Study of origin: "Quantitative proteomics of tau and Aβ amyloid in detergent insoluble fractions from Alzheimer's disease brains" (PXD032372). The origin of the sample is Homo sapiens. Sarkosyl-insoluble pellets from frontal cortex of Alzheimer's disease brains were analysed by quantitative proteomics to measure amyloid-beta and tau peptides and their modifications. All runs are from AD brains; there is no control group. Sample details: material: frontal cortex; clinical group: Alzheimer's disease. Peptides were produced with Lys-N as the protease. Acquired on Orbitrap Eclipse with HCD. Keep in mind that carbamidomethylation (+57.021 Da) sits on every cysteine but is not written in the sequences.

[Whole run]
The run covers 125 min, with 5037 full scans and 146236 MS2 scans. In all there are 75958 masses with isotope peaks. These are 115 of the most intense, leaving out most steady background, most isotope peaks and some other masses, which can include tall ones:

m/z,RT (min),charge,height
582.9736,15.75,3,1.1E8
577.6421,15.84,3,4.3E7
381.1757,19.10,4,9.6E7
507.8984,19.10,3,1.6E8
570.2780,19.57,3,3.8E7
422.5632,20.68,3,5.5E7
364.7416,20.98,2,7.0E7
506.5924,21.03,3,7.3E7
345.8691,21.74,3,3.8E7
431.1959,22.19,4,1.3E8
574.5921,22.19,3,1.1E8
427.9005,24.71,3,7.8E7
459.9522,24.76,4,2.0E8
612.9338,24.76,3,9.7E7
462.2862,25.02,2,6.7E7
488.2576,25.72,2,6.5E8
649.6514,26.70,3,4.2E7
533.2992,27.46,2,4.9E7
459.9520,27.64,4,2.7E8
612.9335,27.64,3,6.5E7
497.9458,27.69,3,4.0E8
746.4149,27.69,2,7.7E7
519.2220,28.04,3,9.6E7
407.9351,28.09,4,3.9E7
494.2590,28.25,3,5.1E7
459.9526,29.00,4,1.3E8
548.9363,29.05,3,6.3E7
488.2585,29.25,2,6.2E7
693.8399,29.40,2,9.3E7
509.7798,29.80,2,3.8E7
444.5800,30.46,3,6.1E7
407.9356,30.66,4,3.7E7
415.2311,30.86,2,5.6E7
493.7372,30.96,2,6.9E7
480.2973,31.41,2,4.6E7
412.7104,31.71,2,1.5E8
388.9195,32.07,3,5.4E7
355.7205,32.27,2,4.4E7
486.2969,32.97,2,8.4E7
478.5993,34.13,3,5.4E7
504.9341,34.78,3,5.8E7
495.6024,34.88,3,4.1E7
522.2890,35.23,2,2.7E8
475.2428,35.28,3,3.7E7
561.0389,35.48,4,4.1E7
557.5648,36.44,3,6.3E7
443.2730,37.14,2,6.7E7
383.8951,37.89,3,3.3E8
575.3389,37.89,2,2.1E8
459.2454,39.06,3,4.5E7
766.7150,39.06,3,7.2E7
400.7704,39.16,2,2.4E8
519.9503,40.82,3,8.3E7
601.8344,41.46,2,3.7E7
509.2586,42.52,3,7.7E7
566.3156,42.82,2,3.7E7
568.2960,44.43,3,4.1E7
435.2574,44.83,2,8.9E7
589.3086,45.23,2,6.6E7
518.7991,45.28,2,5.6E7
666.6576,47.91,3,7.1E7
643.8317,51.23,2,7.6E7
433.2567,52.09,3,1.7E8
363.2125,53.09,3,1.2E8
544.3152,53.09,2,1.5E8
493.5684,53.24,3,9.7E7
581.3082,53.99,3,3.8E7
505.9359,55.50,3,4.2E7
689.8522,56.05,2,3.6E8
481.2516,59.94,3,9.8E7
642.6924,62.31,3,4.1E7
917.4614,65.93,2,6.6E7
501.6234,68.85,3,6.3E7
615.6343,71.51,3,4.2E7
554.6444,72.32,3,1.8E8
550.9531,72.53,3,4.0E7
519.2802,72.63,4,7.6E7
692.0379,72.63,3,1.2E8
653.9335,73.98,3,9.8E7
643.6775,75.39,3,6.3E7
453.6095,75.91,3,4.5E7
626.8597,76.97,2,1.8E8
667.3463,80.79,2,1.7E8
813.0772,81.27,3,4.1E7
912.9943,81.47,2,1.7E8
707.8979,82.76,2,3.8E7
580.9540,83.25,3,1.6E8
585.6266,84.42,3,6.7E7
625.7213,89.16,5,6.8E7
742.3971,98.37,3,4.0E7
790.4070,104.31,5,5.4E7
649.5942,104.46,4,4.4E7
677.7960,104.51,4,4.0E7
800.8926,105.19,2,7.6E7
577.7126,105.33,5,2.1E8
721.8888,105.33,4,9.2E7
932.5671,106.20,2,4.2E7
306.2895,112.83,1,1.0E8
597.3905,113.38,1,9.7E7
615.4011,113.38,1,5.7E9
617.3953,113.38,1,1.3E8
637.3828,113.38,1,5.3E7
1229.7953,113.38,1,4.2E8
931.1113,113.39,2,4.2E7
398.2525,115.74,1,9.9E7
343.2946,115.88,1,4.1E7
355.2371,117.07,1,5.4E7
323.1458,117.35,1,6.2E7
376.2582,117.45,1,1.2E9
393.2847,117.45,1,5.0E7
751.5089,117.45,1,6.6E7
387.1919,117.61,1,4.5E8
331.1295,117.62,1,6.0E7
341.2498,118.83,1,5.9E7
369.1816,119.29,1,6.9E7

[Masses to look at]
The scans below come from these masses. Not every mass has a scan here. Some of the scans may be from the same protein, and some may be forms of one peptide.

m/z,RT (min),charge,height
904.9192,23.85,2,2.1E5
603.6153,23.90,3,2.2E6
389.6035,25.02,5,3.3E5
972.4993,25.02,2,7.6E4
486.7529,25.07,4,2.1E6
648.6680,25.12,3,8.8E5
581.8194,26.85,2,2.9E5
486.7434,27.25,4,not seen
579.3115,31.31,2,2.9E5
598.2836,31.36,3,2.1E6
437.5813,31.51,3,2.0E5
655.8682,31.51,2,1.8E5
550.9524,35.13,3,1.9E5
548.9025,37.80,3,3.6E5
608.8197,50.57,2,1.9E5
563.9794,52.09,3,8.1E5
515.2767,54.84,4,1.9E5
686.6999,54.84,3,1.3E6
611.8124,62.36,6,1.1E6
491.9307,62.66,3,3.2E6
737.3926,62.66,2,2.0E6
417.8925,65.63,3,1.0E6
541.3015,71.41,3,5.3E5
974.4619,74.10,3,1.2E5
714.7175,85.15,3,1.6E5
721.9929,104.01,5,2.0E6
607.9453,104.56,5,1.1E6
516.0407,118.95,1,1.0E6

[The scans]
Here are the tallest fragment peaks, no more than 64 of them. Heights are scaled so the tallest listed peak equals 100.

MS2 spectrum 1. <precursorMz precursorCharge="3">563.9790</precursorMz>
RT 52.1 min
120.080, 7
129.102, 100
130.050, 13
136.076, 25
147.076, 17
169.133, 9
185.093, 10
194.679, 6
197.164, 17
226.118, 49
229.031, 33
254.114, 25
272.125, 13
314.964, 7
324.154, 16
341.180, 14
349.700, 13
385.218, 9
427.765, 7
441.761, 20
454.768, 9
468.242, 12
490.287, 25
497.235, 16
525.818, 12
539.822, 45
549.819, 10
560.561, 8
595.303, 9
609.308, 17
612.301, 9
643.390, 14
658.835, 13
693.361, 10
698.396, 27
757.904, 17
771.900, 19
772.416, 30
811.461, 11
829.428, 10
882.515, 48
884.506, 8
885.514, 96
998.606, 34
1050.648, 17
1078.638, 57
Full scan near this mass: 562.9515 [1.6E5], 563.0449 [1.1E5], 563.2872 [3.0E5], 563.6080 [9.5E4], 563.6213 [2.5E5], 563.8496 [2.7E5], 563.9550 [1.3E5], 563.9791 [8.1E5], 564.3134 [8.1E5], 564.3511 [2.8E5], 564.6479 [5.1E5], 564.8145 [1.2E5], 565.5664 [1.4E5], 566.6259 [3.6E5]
Labelled peaks:
341.180 y(3)
612.301 y(6)
698.396 b(7)
349.700 b(7)^2
882.515 b(9)
441.761 b(9)^2
490.287 b(10)^2
1078.638 b(11)
539.822 b(11)^2
226.118 y(2)-18
324.154 y(3)-17
497.235 y(5)-18
693.361 y(7)-18
772.416 y(16)-18^2
1050.648 a(11)
254.114 int PSS-18
272.125 int PSS
468.242 int PVPSS
Putative peptide: KRALGGDLAPVPSSPQP (very likely, 90%)

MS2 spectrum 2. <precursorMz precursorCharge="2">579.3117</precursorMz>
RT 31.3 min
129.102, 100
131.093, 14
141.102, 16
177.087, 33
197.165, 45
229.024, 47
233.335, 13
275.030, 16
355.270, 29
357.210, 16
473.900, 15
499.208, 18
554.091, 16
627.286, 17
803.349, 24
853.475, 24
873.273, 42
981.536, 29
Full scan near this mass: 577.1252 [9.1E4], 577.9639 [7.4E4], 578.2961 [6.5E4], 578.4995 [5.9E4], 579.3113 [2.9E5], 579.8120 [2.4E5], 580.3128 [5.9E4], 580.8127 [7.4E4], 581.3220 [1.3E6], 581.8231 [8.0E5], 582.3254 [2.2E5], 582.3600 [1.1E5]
Labelled peaks:
177.087 y(2)
803.349 y(9)
355.270 b(3)
853.475 b(9)
981.536 b(10)
Putative peptide: KILPGGSAEQTG (very likely, 90%)

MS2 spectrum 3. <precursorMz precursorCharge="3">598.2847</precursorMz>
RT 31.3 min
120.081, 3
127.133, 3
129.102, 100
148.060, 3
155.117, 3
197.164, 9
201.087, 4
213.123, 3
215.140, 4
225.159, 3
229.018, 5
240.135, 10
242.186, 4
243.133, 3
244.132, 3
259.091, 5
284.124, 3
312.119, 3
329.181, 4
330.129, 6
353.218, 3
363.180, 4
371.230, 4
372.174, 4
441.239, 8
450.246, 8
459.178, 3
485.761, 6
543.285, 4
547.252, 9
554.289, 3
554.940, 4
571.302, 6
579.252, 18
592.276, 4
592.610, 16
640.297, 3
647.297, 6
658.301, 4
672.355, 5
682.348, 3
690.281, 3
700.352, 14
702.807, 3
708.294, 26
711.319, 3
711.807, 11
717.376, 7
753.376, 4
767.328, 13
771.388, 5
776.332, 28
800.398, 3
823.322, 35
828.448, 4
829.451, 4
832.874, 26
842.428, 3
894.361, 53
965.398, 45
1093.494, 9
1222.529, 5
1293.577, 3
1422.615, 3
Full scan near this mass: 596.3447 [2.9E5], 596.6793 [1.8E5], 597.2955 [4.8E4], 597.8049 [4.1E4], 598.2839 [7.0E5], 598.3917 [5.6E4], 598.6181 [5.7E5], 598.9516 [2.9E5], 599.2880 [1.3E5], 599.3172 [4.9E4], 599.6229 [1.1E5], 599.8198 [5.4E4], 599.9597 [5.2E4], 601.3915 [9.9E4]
Labelled peaks:
363.180 y(3)
579.252 y(5)
708.294 y(6)
823.322 y(7)
894.361 y(8)
965.398 y(9)
1093.494 y(10)
547.252 y(10)^2
1222.529 y(11)
1293.577 y(12)
647.297 y(12)^2
1422.615 y(13)
711.807 y(13)^2
776.332 y(14)^2
832.874 y(15)^2
242.186 b(2)
371.230 b(3)
571.302 b(5)
700.352 b(6)
828.448 b(7)
450.246 b(8)^2
485.761 b(9)^2
543.285 b(10)^2
690.281 y(6)-18
702.807 y(13)-18^2
767.328 y(14)-18^2
225.159 b(2)-17
353.218 b(3)-18
554.289 b(5)-17
682.348 b(6)-18
441.239 b(8)-18^2
672.355 a(6)
592.276 prec-18^3
592.610 prec-17^3
201.087 int EA
215.140 int LE-28
243.133 int LE
259.091 int EE
312.119 int EEA-18
329.181 int AEK
330.129 int EEA
372.174 int LEE
829.451 b(7) isotope
Putative peptide: KLEEAEKAADESERGM (near certain, 99%)

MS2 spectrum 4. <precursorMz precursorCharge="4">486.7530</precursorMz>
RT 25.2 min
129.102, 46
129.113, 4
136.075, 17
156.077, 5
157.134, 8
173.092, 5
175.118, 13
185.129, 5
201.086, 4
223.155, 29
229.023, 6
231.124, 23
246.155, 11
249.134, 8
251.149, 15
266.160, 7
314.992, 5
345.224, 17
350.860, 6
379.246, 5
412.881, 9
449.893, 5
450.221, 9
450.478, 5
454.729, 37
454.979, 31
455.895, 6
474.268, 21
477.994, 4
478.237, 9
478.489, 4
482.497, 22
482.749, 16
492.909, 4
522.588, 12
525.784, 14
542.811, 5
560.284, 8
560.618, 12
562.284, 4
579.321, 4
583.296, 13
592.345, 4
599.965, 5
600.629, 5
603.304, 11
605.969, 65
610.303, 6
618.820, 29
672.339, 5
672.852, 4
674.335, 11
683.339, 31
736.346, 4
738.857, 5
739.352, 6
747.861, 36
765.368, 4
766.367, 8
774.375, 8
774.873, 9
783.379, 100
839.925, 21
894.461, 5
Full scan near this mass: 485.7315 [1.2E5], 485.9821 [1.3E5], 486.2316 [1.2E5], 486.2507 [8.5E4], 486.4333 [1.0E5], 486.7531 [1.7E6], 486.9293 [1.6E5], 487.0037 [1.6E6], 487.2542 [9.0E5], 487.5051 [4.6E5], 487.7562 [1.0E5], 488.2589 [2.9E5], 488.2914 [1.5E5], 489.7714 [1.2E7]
Labelled peaks:
175.118 y(1)
246.155 y(2)
345.224 y(3)
474.268 y(4)
603.304 y(5)
766.367 y(6)
894.461 y(7)
525.784 y(8)^2
350.860 y(8)^3
583.296 y(9)^2
618.820 y(10)^2
412.881 y(10)^3
683.339 y(11)^2
455.895 y(11)^3
747.861 y(12)^2
783.379 y(13)^2
522.588 y(13)^3
839.925 y(14)^2
560.284 y(14)^3
605.969 y(15)^3
454.729 y(15)^4
266.160 b(2)
379.246 b(3)
579.321 b(5)
610.303 y(10)-17^2
674.335 y(11)-18^2
738.857 y(12)-18^2
739.352 y(12)-17^2
774.375 y(13)-18^2
774.873 y(13)-17^2
249.134 b(2)-17
482.497 prec-17^4
157.134 int IA-28
173.092 int AE-28
185.129 int IA
201.086 int AE
223.155 int HI-28
251.149 int HI
129.113 immonium R
136.075 immonium Y
454.979 y(15)^4 isotope
482.749 prec-17^4 isotope
560.618 y(14)^3 isotope
Putative peptide: KHIAEEADRKYEEVAR (near certain, 99%)

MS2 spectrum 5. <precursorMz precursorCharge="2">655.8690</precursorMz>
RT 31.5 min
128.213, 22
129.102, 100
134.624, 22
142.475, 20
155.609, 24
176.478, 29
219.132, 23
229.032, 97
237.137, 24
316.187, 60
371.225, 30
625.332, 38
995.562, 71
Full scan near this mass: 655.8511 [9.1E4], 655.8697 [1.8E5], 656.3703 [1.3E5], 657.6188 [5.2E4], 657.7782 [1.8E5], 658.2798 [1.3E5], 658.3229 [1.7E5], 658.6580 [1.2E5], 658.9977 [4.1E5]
Labelled peaks:
219.132 y(2)
316.187 y(3)
371.225 b(3)
995.562 b(9)
625.332 int PKAEQA
Putative peptide: KLEPKAEQAPTV (very likely, 90%)

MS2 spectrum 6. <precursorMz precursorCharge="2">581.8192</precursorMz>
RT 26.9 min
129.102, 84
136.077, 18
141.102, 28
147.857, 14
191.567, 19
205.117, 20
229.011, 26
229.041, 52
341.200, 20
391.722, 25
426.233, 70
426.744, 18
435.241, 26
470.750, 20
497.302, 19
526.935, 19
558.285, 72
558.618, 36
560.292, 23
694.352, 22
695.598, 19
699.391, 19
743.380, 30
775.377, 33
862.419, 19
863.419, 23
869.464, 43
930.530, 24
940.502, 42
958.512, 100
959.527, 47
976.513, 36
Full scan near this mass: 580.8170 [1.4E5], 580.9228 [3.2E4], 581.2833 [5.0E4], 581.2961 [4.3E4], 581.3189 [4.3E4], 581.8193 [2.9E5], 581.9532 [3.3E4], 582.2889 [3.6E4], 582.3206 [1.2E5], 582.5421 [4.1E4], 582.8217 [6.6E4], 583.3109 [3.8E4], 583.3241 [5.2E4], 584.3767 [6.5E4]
Labelled peaks:
205.117 y(2)
497.302 b(5)
699.391 b(7)
958.512 b(10)
341.200 b(7)-18^2
391.722 b(8)-18^2
869.464 b(9)-18
435.241 b(9)-18^2
940.502 b(10)-18
470.750 b(10)-18^2
930.530 a(10)
Putative peptide: KTAPVTTTSAVS (likely, 80%); or something unlisted (long shot, 20%)

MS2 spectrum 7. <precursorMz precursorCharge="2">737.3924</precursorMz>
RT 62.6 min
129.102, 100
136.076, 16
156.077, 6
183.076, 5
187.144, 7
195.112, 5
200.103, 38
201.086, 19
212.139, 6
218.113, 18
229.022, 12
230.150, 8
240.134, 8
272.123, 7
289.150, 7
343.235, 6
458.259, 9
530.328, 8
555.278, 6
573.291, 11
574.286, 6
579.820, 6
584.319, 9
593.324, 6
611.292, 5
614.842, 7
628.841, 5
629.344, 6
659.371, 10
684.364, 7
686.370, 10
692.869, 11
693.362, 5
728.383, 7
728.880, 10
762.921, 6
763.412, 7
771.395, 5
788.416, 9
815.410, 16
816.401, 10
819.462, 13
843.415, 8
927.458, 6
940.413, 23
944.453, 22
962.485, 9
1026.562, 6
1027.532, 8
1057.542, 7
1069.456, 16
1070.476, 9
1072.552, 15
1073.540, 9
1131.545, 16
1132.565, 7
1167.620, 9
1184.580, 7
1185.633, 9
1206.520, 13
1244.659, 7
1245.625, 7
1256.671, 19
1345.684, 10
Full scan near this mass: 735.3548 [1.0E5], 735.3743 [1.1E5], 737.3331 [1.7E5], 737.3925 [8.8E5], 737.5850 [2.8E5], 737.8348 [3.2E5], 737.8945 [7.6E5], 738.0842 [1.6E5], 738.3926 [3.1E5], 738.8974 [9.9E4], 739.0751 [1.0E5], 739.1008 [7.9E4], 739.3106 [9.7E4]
Labelled peaks:
218.113 y(2)
289.150 y(3)
530.328 y(5)
659.371 y(6)
788.416 y(7)
1131.545 y(10)
1345.684 y(12)
230.150 b(2)
343.235 b(3)
458.259 b(4)
573.291 b(5)
686.370 b(6)
815.410 b(7)
944.453 b(8)
1072.552 b(9)
1185.633 b(10)
593.324 b(10)^2
1256.671 b(11)
628.841 b(11)^2
692.869 b(12)^2
200.103 y(2)-18
201.086 y(2)-17
272.123 y(3)-17
771.395 y(7)-17
212.139 b(2)-18
555.278 b(5)-18
1167.620 b(10)-18
584.319 b(10)-18^2
684.364 b(12)-17^2
728.383 prec-18^2
728.880 prec-17^2
629.344 b(11)^2 isotope
Putative peptide: KTIDDLEEKLAQA (near certain, 99%)
Likely co-fragmented peptide: KEIRTQYEAMASSNMHEAEEWYRS (4+), giving y(4) 611.292, y(7) 940.413, y(8) 1069.456, y(9) 1206.520

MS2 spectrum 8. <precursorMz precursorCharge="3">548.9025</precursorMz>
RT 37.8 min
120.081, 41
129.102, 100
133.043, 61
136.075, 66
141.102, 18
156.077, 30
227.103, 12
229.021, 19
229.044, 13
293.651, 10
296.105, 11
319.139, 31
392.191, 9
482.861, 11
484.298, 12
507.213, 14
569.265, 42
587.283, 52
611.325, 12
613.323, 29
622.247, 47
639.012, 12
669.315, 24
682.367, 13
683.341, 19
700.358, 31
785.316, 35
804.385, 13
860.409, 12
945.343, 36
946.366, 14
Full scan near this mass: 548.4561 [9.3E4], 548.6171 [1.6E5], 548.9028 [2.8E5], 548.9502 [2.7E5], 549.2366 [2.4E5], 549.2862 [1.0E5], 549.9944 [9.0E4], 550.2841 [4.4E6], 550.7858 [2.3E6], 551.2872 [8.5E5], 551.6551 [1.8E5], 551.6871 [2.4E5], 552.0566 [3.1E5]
Labelled peaks:
319.139 y(2)
507.213 y(4)
622.247 y(5)
785.316 y(6)
945.343 y(7)
587.283 b(6)
700.358 b(7)
860.409 b(8)
569.265 b(6)-18
683.341 b(7)-17
133.043 immonium C(cam)
136.075 immonium Y
Putative peptide: KNADGTICYDSTHY (very likely, 90%)

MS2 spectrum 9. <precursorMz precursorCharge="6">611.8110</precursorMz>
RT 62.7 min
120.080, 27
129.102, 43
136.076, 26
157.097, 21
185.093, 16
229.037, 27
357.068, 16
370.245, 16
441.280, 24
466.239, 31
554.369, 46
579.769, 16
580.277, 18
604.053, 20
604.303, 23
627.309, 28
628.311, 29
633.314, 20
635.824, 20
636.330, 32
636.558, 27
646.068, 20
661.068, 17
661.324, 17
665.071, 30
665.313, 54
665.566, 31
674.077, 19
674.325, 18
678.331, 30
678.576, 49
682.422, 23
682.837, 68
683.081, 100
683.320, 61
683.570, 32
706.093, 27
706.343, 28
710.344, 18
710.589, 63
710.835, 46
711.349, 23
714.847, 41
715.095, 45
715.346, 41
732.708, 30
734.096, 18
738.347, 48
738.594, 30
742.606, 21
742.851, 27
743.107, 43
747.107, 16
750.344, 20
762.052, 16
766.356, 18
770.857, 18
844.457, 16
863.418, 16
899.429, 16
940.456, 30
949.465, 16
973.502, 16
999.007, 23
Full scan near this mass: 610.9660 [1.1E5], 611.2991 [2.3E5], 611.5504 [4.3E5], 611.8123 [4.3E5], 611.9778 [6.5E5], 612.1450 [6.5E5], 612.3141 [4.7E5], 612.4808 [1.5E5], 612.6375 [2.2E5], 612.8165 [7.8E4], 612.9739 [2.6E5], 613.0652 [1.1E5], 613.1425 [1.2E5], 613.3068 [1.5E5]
Labelled peaks:
466.239 y(7)^2
370.245 b(3)
441.280 b(4)
554.369 b(5)
682.422 b(6)
863.418 y(14)-17^2
Putative peptide: KIQALQQQADEAEDRAQGLQRELDGERERRE (toss-up, 60%); or something unlisted (toss-up, 40%)

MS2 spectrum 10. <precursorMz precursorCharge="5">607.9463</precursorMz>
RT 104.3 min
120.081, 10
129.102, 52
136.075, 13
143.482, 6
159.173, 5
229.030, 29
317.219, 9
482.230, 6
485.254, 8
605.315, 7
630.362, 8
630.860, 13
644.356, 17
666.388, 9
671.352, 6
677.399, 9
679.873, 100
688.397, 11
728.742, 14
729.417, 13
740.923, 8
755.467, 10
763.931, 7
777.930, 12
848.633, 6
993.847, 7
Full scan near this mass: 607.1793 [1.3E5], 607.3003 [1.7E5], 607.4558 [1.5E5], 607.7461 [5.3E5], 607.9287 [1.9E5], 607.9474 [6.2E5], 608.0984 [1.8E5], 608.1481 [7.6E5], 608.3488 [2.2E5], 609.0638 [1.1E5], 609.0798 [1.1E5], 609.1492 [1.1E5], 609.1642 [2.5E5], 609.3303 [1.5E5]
Labelled peaks:
317.219 y(3)
755.467 y(7)
740.923 y(13)^2
644.356 b(12)^2
679.873 b(13)^2
777.930 b(15)^2
671.352 b(13)-17^2
136.075 immonium Y
Putative peptide: KADEAYLIGRGLAPVQAYLHIPDIIKVA via the M+1 peak (toss-up, 60%); or something unlisted (toss-up, 40%)

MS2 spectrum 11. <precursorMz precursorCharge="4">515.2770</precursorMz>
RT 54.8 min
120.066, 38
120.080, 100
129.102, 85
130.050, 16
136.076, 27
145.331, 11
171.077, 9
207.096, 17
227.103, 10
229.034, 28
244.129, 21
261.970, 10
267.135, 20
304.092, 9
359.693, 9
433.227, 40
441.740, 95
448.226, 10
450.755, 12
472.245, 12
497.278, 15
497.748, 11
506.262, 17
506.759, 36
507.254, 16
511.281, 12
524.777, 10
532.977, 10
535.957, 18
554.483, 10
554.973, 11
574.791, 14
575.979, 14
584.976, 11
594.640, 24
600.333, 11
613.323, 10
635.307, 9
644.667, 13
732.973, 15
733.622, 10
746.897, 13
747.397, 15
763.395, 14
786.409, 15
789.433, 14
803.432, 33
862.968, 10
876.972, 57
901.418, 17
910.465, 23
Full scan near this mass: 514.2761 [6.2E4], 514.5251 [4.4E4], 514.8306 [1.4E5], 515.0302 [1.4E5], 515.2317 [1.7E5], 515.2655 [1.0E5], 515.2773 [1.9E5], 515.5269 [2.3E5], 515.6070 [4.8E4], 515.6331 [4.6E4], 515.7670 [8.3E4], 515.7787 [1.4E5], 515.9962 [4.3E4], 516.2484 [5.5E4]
Labelled peaks:
207.096 y(2)
472.245 b(4)
441.740 b(9)^2
746.897 b(14)^2
803.432 b(15)^2
535.957 b(15)^3
876.972 b(16)^2
584.976 b(16)^3
433.227 b(9)-17^2
120.080 immonium F
747.397 b(14)^2 isotope
Putative peptide: KEDVGPGKAVPREELFVTS (very likely, 90%)

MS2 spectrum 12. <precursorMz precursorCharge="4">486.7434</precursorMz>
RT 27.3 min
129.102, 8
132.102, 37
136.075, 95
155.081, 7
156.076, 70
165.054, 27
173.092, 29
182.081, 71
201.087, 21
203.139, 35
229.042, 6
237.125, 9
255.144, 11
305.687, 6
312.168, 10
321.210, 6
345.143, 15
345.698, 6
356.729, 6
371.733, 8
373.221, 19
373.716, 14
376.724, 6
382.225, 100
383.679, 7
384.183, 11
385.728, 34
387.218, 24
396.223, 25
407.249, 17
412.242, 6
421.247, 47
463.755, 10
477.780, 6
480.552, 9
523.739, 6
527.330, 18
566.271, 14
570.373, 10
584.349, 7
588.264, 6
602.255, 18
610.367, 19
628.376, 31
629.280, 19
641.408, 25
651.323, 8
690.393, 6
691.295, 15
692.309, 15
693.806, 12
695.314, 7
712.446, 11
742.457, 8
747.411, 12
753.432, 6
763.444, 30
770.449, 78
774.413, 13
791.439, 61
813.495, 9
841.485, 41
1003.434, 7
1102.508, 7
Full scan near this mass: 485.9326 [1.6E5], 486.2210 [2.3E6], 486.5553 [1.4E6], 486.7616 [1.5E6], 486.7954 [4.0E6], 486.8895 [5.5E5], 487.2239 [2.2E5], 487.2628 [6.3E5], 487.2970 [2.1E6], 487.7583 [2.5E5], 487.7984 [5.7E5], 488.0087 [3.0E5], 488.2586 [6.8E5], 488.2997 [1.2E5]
Labelled peaks:
132.102 y(1)
203.139 y(2)
173.092 b(3)^2
Putative peptide: KDTQAM[+15.9949]KEM[+15.9949]HFHPKAL (long shot, 35%); or PPGEKGGQGPPGPQGPIGYPG (long shot, 5%); or something unlisted (toss-up, 60%)
Likely co-fragmented peptide: KRITAAEAL (2+), giving b(5) 570.373, b(6) 641.408, b(7) 770.449, b(8) 841.485

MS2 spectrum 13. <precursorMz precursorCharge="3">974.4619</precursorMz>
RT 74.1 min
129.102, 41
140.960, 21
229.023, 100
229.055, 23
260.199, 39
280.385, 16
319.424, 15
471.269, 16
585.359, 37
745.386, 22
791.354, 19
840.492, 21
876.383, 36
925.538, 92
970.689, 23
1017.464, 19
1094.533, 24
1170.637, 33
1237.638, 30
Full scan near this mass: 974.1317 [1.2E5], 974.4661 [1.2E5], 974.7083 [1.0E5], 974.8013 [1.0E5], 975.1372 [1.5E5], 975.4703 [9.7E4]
Labelled peaks:
260.199 y(2)
585.359 y(5)
745.386 y(6)
1094.533 y(9)
876.383 y(15)^2
840.492 b(7)
471.269 b(8)^2
1170.637 b(11)
Putative peptide: KIIEENITSAAPSN[+0.9840]DQDGEYCPEVKL (likely, 70%); or KIIEENITSAAPSNDQ[+0.9840]DGEYCPEVKL (long shot, 15%)

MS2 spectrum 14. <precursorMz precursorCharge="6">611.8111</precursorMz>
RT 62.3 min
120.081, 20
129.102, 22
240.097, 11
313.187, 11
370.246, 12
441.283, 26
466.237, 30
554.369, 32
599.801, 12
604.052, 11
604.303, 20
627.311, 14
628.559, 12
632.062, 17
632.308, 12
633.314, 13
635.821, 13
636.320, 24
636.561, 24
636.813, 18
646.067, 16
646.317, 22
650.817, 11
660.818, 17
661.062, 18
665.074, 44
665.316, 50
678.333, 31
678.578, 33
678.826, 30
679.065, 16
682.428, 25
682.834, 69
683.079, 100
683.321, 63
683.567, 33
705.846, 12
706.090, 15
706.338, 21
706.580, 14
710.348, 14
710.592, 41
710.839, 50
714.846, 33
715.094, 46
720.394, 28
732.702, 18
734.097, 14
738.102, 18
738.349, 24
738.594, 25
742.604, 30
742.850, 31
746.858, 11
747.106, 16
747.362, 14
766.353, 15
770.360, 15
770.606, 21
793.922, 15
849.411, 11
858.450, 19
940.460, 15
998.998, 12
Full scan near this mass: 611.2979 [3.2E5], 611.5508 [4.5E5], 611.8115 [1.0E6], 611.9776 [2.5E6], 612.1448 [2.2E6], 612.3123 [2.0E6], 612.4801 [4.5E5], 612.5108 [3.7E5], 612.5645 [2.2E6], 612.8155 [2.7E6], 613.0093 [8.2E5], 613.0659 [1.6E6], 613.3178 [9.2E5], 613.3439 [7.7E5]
Labelled peaks:
466.237 y(7)^2
370.246 b(3)
441.283 b(4)
554.369 b(5)
682.428 b(6)
635.821 y(10)-18^2
Putative peptide: KIQALQQQADEAEDRAQGLQRELDGERERRE (toss-up, 60%); or something unlisted (toss-up, 40%)

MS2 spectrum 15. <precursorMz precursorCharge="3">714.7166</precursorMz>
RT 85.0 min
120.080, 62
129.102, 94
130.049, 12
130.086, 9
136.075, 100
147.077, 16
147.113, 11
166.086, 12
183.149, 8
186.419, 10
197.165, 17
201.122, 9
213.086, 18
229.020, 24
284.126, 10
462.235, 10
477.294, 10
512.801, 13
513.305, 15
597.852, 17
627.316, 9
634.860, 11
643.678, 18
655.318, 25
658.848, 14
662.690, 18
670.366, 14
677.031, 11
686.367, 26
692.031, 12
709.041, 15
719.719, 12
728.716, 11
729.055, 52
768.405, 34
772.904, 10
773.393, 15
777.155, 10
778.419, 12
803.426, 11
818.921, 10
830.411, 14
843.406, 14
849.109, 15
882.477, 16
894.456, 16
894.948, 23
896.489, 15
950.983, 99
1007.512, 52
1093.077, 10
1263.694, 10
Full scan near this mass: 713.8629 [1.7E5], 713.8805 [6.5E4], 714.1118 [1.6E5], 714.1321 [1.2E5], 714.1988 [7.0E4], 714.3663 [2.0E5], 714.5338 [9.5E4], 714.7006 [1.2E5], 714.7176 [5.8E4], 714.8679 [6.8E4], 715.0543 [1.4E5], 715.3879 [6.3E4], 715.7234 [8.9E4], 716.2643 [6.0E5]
Labelled peaks:
462.235 y(4)
803.426 y(7)
658.848 y(11)^2
772.904 y(13)^2
830.411 y(14)^2
894.456 y(15)^2
950.983 y(16)^2
1007.512 y(17)^2
670.366 b(11)^2
709.041 prec-17^3
Putative peptide: KILQDIDRELDLVERESA (very likely, 90%)

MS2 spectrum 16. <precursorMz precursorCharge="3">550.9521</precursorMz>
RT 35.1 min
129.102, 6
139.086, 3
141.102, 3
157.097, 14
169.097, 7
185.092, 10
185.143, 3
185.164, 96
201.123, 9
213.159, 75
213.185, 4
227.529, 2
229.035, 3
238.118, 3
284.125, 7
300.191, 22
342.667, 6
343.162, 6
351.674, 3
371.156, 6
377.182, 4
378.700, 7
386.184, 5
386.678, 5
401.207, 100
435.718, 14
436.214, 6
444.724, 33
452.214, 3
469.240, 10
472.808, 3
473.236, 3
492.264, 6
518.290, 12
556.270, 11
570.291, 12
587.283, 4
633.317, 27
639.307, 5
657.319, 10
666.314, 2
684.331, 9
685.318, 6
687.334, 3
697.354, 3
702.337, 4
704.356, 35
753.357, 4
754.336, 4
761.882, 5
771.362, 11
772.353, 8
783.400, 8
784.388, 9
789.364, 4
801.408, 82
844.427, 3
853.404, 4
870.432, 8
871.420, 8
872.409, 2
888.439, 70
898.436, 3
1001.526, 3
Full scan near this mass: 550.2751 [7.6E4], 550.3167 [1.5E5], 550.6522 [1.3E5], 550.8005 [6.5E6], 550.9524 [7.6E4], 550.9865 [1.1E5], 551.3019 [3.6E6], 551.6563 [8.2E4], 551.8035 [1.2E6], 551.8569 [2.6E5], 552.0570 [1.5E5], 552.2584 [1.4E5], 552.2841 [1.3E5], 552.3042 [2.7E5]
Labelled peaks:
801.408 y(8)
888.439 y(9)
783.400 y(8)-18
784.388 y(8)-17
870.432 y(9)-18
871.420 y(9)-17
Putative peptide: KAGAPPPSGSAVSTAPQQ (toss-up, 40%); or something unlisted (toss-up, 60%)

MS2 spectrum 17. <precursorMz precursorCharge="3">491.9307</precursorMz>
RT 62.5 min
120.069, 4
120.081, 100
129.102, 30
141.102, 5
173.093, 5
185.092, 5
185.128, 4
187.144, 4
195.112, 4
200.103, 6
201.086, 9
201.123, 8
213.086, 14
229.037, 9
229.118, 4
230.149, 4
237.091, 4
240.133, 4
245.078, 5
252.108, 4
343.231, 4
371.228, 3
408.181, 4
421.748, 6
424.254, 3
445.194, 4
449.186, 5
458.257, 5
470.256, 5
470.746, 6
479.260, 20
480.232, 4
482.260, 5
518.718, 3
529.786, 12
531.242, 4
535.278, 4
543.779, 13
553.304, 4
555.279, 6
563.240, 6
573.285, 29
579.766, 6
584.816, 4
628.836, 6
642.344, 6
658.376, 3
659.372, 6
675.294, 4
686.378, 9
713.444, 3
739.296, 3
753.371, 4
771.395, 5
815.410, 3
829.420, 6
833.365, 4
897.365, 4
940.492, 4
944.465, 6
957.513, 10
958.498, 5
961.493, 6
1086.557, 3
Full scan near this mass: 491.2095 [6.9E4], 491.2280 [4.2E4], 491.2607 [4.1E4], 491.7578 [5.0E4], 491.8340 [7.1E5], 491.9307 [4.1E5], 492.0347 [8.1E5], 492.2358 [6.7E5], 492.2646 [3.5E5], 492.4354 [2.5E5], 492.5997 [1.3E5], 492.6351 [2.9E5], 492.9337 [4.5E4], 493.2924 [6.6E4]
Same neutral mass as scan 7, at another charge and at about the same time. Recurring here: that scan's b(3), b(4), b(5), b(6), b(7), b(8), b(11)^2 and y(6).
Labelled peaks:
659.372 y(6)
230.149 b(2)
343.231 b(3)
458.257 b(4)
573.285 b(5)
686.378 b(6)
815.410 b(7)
944.465 b(8)
628.836 b(11)^2
200.103 y(2)-18
201.086 y(2)-17
642.344 y(6)-17
771.395 y(7)-17
555.279 b(5)-18
584.816 b(10)-17^2
658.376 a(6)
371.228 int EKL
445.194 int TIDD
Putative peptide: KTIDDLEEKLAQA (near certain, 99%)
Likely co-fragmented peptide: KLRFPAEDEFPDLSAHNNHM[+15.9949]A (5+), giving y(2) 237.091, b(6) 713.444, y(8) 897.365, b(8) 957.513, b(9) 1086.557

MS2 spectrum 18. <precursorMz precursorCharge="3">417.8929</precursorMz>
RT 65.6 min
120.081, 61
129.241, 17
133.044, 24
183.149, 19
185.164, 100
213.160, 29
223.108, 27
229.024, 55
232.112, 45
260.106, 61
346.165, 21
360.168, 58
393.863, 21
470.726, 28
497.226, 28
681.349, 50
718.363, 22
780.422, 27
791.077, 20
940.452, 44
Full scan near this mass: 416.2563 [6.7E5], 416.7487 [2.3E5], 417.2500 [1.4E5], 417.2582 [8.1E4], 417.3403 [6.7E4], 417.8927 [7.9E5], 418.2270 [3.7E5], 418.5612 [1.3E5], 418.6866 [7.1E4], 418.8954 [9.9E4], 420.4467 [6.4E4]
Labelled peaks: none made
Putative peptide: not identified

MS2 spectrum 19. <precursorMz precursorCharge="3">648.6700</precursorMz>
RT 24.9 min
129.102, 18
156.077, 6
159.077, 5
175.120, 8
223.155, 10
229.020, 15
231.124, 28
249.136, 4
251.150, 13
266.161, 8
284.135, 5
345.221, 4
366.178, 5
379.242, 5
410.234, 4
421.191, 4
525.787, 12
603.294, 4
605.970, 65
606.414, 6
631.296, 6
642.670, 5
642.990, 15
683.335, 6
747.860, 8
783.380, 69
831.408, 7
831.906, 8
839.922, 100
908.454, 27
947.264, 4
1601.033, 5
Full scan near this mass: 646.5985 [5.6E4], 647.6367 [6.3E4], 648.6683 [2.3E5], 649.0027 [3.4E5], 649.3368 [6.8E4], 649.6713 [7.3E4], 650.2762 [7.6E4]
The same neutral mass as scan 4, in a different charge state and at about the same time. Shared peaks include scan 4's y(1), y(3), y(8)^2, y(11)^2, y(12)^2, y(13)^2, y(14)^2 and y(15)^3.
Labelled peaks:
175.120 y(1)
345.221 y(3)
525.787 y(8)^2
683.335 y(11)^2
747.860 y(12)^2
783.380 y(13)^2
839.922 y(14)^2
908.454 y(15)^2
605.970 y(15)^3
266.161 b(2)
379.242 b(3)
831.408 y(14)-17^2
249.136 b(2)-17
642.670 prec-18^3
642.990 prec-17^3
223.155 int HI-28
251.150 int HI
831.906 y(14)-17^2 isotope
Putative peptide: KHIAEEADRKYEEVAR (near certain, 99%)

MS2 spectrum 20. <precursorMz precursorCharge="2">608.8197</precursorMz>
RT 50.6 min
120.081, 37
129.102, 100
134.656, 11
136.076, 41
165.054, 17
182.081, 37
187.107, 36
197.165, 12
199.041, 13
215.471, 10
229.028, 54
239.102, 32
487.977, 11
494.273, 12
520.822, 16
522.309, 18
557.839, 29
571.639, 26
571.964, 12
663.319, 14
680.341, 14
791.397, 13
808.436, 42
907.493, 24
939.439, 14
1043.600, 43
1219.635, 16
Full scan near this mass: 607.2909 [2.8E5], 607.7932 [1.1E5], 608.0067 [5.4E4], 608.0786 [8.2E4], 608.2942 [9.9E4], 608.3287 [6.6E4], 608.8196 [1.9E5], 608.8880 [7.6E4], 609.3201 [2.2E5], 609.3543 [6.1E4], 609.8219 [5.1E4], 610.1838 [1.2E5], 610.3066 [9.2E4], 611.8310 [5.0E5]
Labelled peaks:
182.081 y(1)
239.102 y(2)
494.273 b(4)
808.436 b(7)
907.493 b(8)
791.397 b(7)-17
136.076 immonium Y
Putative peptide: KHLDLSNVAGY (near certain, 99%)

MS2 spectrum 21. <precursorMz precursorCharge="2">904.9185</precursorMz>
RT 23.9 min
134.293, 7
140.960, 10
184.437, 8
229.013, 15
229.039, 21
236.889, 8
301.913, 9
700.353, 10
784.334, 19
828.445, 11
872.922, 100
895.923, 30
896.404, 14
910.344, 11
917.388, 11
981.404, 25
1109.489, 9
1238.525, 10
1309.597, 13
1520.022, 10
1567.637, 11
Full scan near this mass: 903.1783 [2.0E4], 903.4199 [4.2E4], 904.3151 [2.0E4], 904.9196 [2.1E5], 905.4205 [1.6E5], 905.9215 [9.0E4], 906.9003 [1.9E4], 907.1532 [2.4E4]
Relative to scan 3, this peptide measures about 15.99 Da heavier. Shared peaks include scan 3's b(6) and b(7). Moved by the same mass, divided by the ion's charge: that scan's y(8) to 910.344, y(9) to 981.404, y(10) to 1109.489, y(11) to 1238.525, y(14)^2 to 784.334.
Labelled peaks:
910.344 y(8)
981.404 y(9)
1109.489 y(10)
1238.525 y(11)
1567.637 y(14)
784.334 y(14)^2
700.353 b(6)
828.445 b(7)
872.922 prec-64^2
895.923 prec-18^2
896.404 prec-17^2
Putative peptide: KLEEAEKAADESERGM[+15.9949] (very likely, 90%)

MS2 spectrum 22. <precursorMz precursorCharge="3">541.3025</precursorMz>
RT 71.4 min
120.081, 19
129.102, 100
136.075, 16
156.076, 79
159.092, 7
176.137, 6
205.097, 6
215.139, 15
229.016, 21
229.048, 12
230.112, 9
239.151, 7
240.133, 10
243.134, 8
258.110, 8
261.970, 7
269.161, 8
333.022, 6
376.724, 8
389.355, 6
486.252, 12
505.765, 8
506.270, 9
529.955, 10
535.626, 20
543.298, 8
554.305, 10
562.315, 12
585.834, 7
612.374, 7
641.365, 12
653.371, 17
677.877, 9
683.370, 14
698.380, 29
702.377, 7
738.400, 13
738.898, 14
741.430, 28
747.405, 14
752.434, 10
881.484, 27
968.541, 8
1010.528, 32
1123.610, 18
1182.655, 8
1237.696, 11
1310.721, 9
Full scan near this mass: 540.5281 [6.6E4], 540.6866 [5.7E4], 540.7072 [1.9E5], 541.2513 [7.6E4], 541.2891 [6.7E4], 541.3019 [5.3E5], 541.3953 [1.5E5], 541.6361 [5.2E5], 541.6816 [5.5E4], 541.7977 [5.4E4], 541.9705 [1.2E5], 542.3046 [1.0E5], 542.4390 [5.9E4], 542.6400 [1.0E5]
Labelled peaks:
156.076 y(1)
269.161 y(2)
554.305 y(4)
653.371 y(5)
752.434 y(6)
376.724 y(6)^2
881.484 y(7)
1010.528 y(8)
505.765 y(8)^2
1123.610 y(9)
562.315 y(9)^2
683.370 y(11)^2
747.405 y(12)^2
612.374 b(5)
738.400 y(12)-18^2
738.898 y(12)-17^2
239.151 b(2)-18
240.133 b(2)-17
120.081 b(2)-18^2
535.626 prec-17^3
215.139 int EI-28
230.112 int QE-28
243.134 int EI
258.110 int QE
506.270 y(8)^2 isotope
Putative peptide: KQEILEEVVRELH (near certain, 99%)

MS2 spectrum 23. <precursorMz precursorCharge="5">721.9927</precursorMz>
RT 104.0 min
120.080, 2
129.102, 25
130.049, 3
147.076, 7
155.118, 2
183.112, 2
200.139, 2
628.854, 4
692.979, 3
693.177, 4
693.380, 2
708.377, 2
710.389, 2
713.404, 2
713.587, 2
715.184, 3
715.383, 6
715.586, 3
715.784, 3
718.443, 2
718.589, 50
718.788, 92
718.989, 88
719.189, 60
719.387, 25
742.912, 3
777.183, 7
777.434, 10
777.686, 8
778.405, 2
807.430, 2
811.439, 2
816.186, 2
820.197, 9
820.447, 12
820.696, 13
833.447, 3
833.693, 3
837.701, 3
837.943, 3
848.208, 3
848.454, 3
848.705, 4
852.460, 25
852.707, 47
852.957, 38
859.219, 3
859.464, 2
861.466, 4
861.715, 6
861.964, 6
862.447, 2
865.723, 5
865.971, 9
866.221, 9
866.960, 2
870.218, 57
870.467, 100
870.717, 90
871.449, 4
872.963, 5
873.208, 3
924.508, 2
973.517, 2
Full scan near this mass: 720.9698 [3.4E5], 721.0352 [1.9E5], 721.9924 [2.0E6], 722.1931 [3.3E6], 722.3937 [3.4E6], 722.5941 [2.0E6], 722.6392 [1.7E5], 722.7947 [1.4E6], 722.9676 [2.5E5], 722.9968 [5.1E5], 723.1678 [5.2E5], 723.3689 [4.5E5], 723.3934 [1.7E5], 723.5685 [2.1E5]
Labelled peaks: none made
Putative peptide: unknown

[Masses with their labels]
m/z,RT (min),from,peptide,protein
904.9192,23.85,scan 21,KLEEAEKAADESERGM[+15.9949],TPM4 (or a close relative)
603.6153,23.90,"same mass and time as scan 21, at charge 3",KLEEAEKAADESERGM[+15.9949],TPM4 (or a close relative)
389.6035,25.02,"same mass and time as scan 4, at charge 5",KHIAEEADRKYEEVAR,TPM4 (or a close relative)
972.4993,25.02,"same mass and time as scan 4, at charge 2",KHIAEEADRKYEEVAR,TPM4 (or a close relative)
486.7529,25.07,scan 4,KHIAEEADRKYEEVAR,TPM4 (or a close relative)
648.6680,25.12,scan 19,KHIAEEADRKYEEVAR,TPM4 (or a close relative)
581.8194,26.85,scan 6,KTAPVTTTSAVS (uncertain),"PCLO, if the peptide is right"
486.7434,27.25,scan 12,KDTQAM[+15.9949]KEM[+15.9949]HFHPKAL (only a guess),"PC, if the peptide is right"
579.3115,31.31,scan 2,KILPGGSAEQTG,PCLO
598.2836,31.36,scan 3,KLEEAEKAADESERGM,TPM4 (or a close relative)
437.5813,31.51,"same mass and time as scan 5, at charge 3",KLEPKAEQAPTV,PCLO
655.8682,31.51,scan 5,KLEPKAEQAPTV,PCLO
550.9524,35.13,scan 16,KAGAPPPSGSAVSTAPQQ (only a guess),"SRPK2, if the peptide is right"
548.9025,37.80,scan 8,KNADGTICYDSTHY,AKR1A1
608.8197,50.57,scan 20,KHLDLSNVAGY,PACSIN2
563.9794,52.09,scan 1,KRALGGDLAPVPSSPQP,PCLO
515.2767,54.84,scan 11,KEDVGPGKAVPREELFVTS,AKR1A1
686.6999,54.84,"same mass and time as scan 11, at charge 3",KEDVGPGKAVPREELFVTS,AKR1A1
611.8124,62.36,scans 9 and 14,KIQALQQQADEAEDRAQGLQRELDGERERRE (uncertain),"TPM4, if the peptide is right"
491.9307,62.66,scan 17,KTIDDLEEKLAQA,TPM4
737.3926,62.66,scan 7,KTIDDLEEKLAQA,TPM4
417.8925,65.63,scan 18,unassigned,-
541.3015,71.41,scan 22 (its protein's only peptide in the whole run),KQEILEEVVRELH,EVL (rests on one peptide)
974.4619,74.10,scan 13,KIIEENITSAAPSN[+0.9840]DQDGEYCPEVKL (uncertain),SRPK2
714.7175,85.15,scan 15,KILQDIDRELDLVERESA,PCLO
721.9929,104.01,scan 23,unassigned,-
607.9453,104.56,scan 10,KADEAYLIGRGLAPVQAYLHIPDIIKVA via the M+1 peak (uncertain),"PC, if the peptide is right"
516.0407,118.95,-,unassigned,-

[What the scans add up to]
- Scans 1, 2, 5 and 15: 4 peptides of Protein piccolo (PCLO, Q9Y6V0). These scans cover residues 643-659, 1007-1018, 3761-3778 and 4536-4547 of its 5142 residues. Scan 6 may belong here too.
- Scans 3, 4, 7, 17, 19 and 21: 3 peptides of Tropomyosin alpha-4 chain (TPM4, P67936). These scans cover residues 76-91, 116-131 and 215-227 of its 248 residues. 2 of the peptides could also come from a close relative. Scans 9 and 14 may belong here too.
- Scans 8 and 11: 2 peptides of Aldo-keto reductase family 1 member A1 (AKR1A1, P14550). These scans cover residues 61-79 and 127-140 of its 325 residues.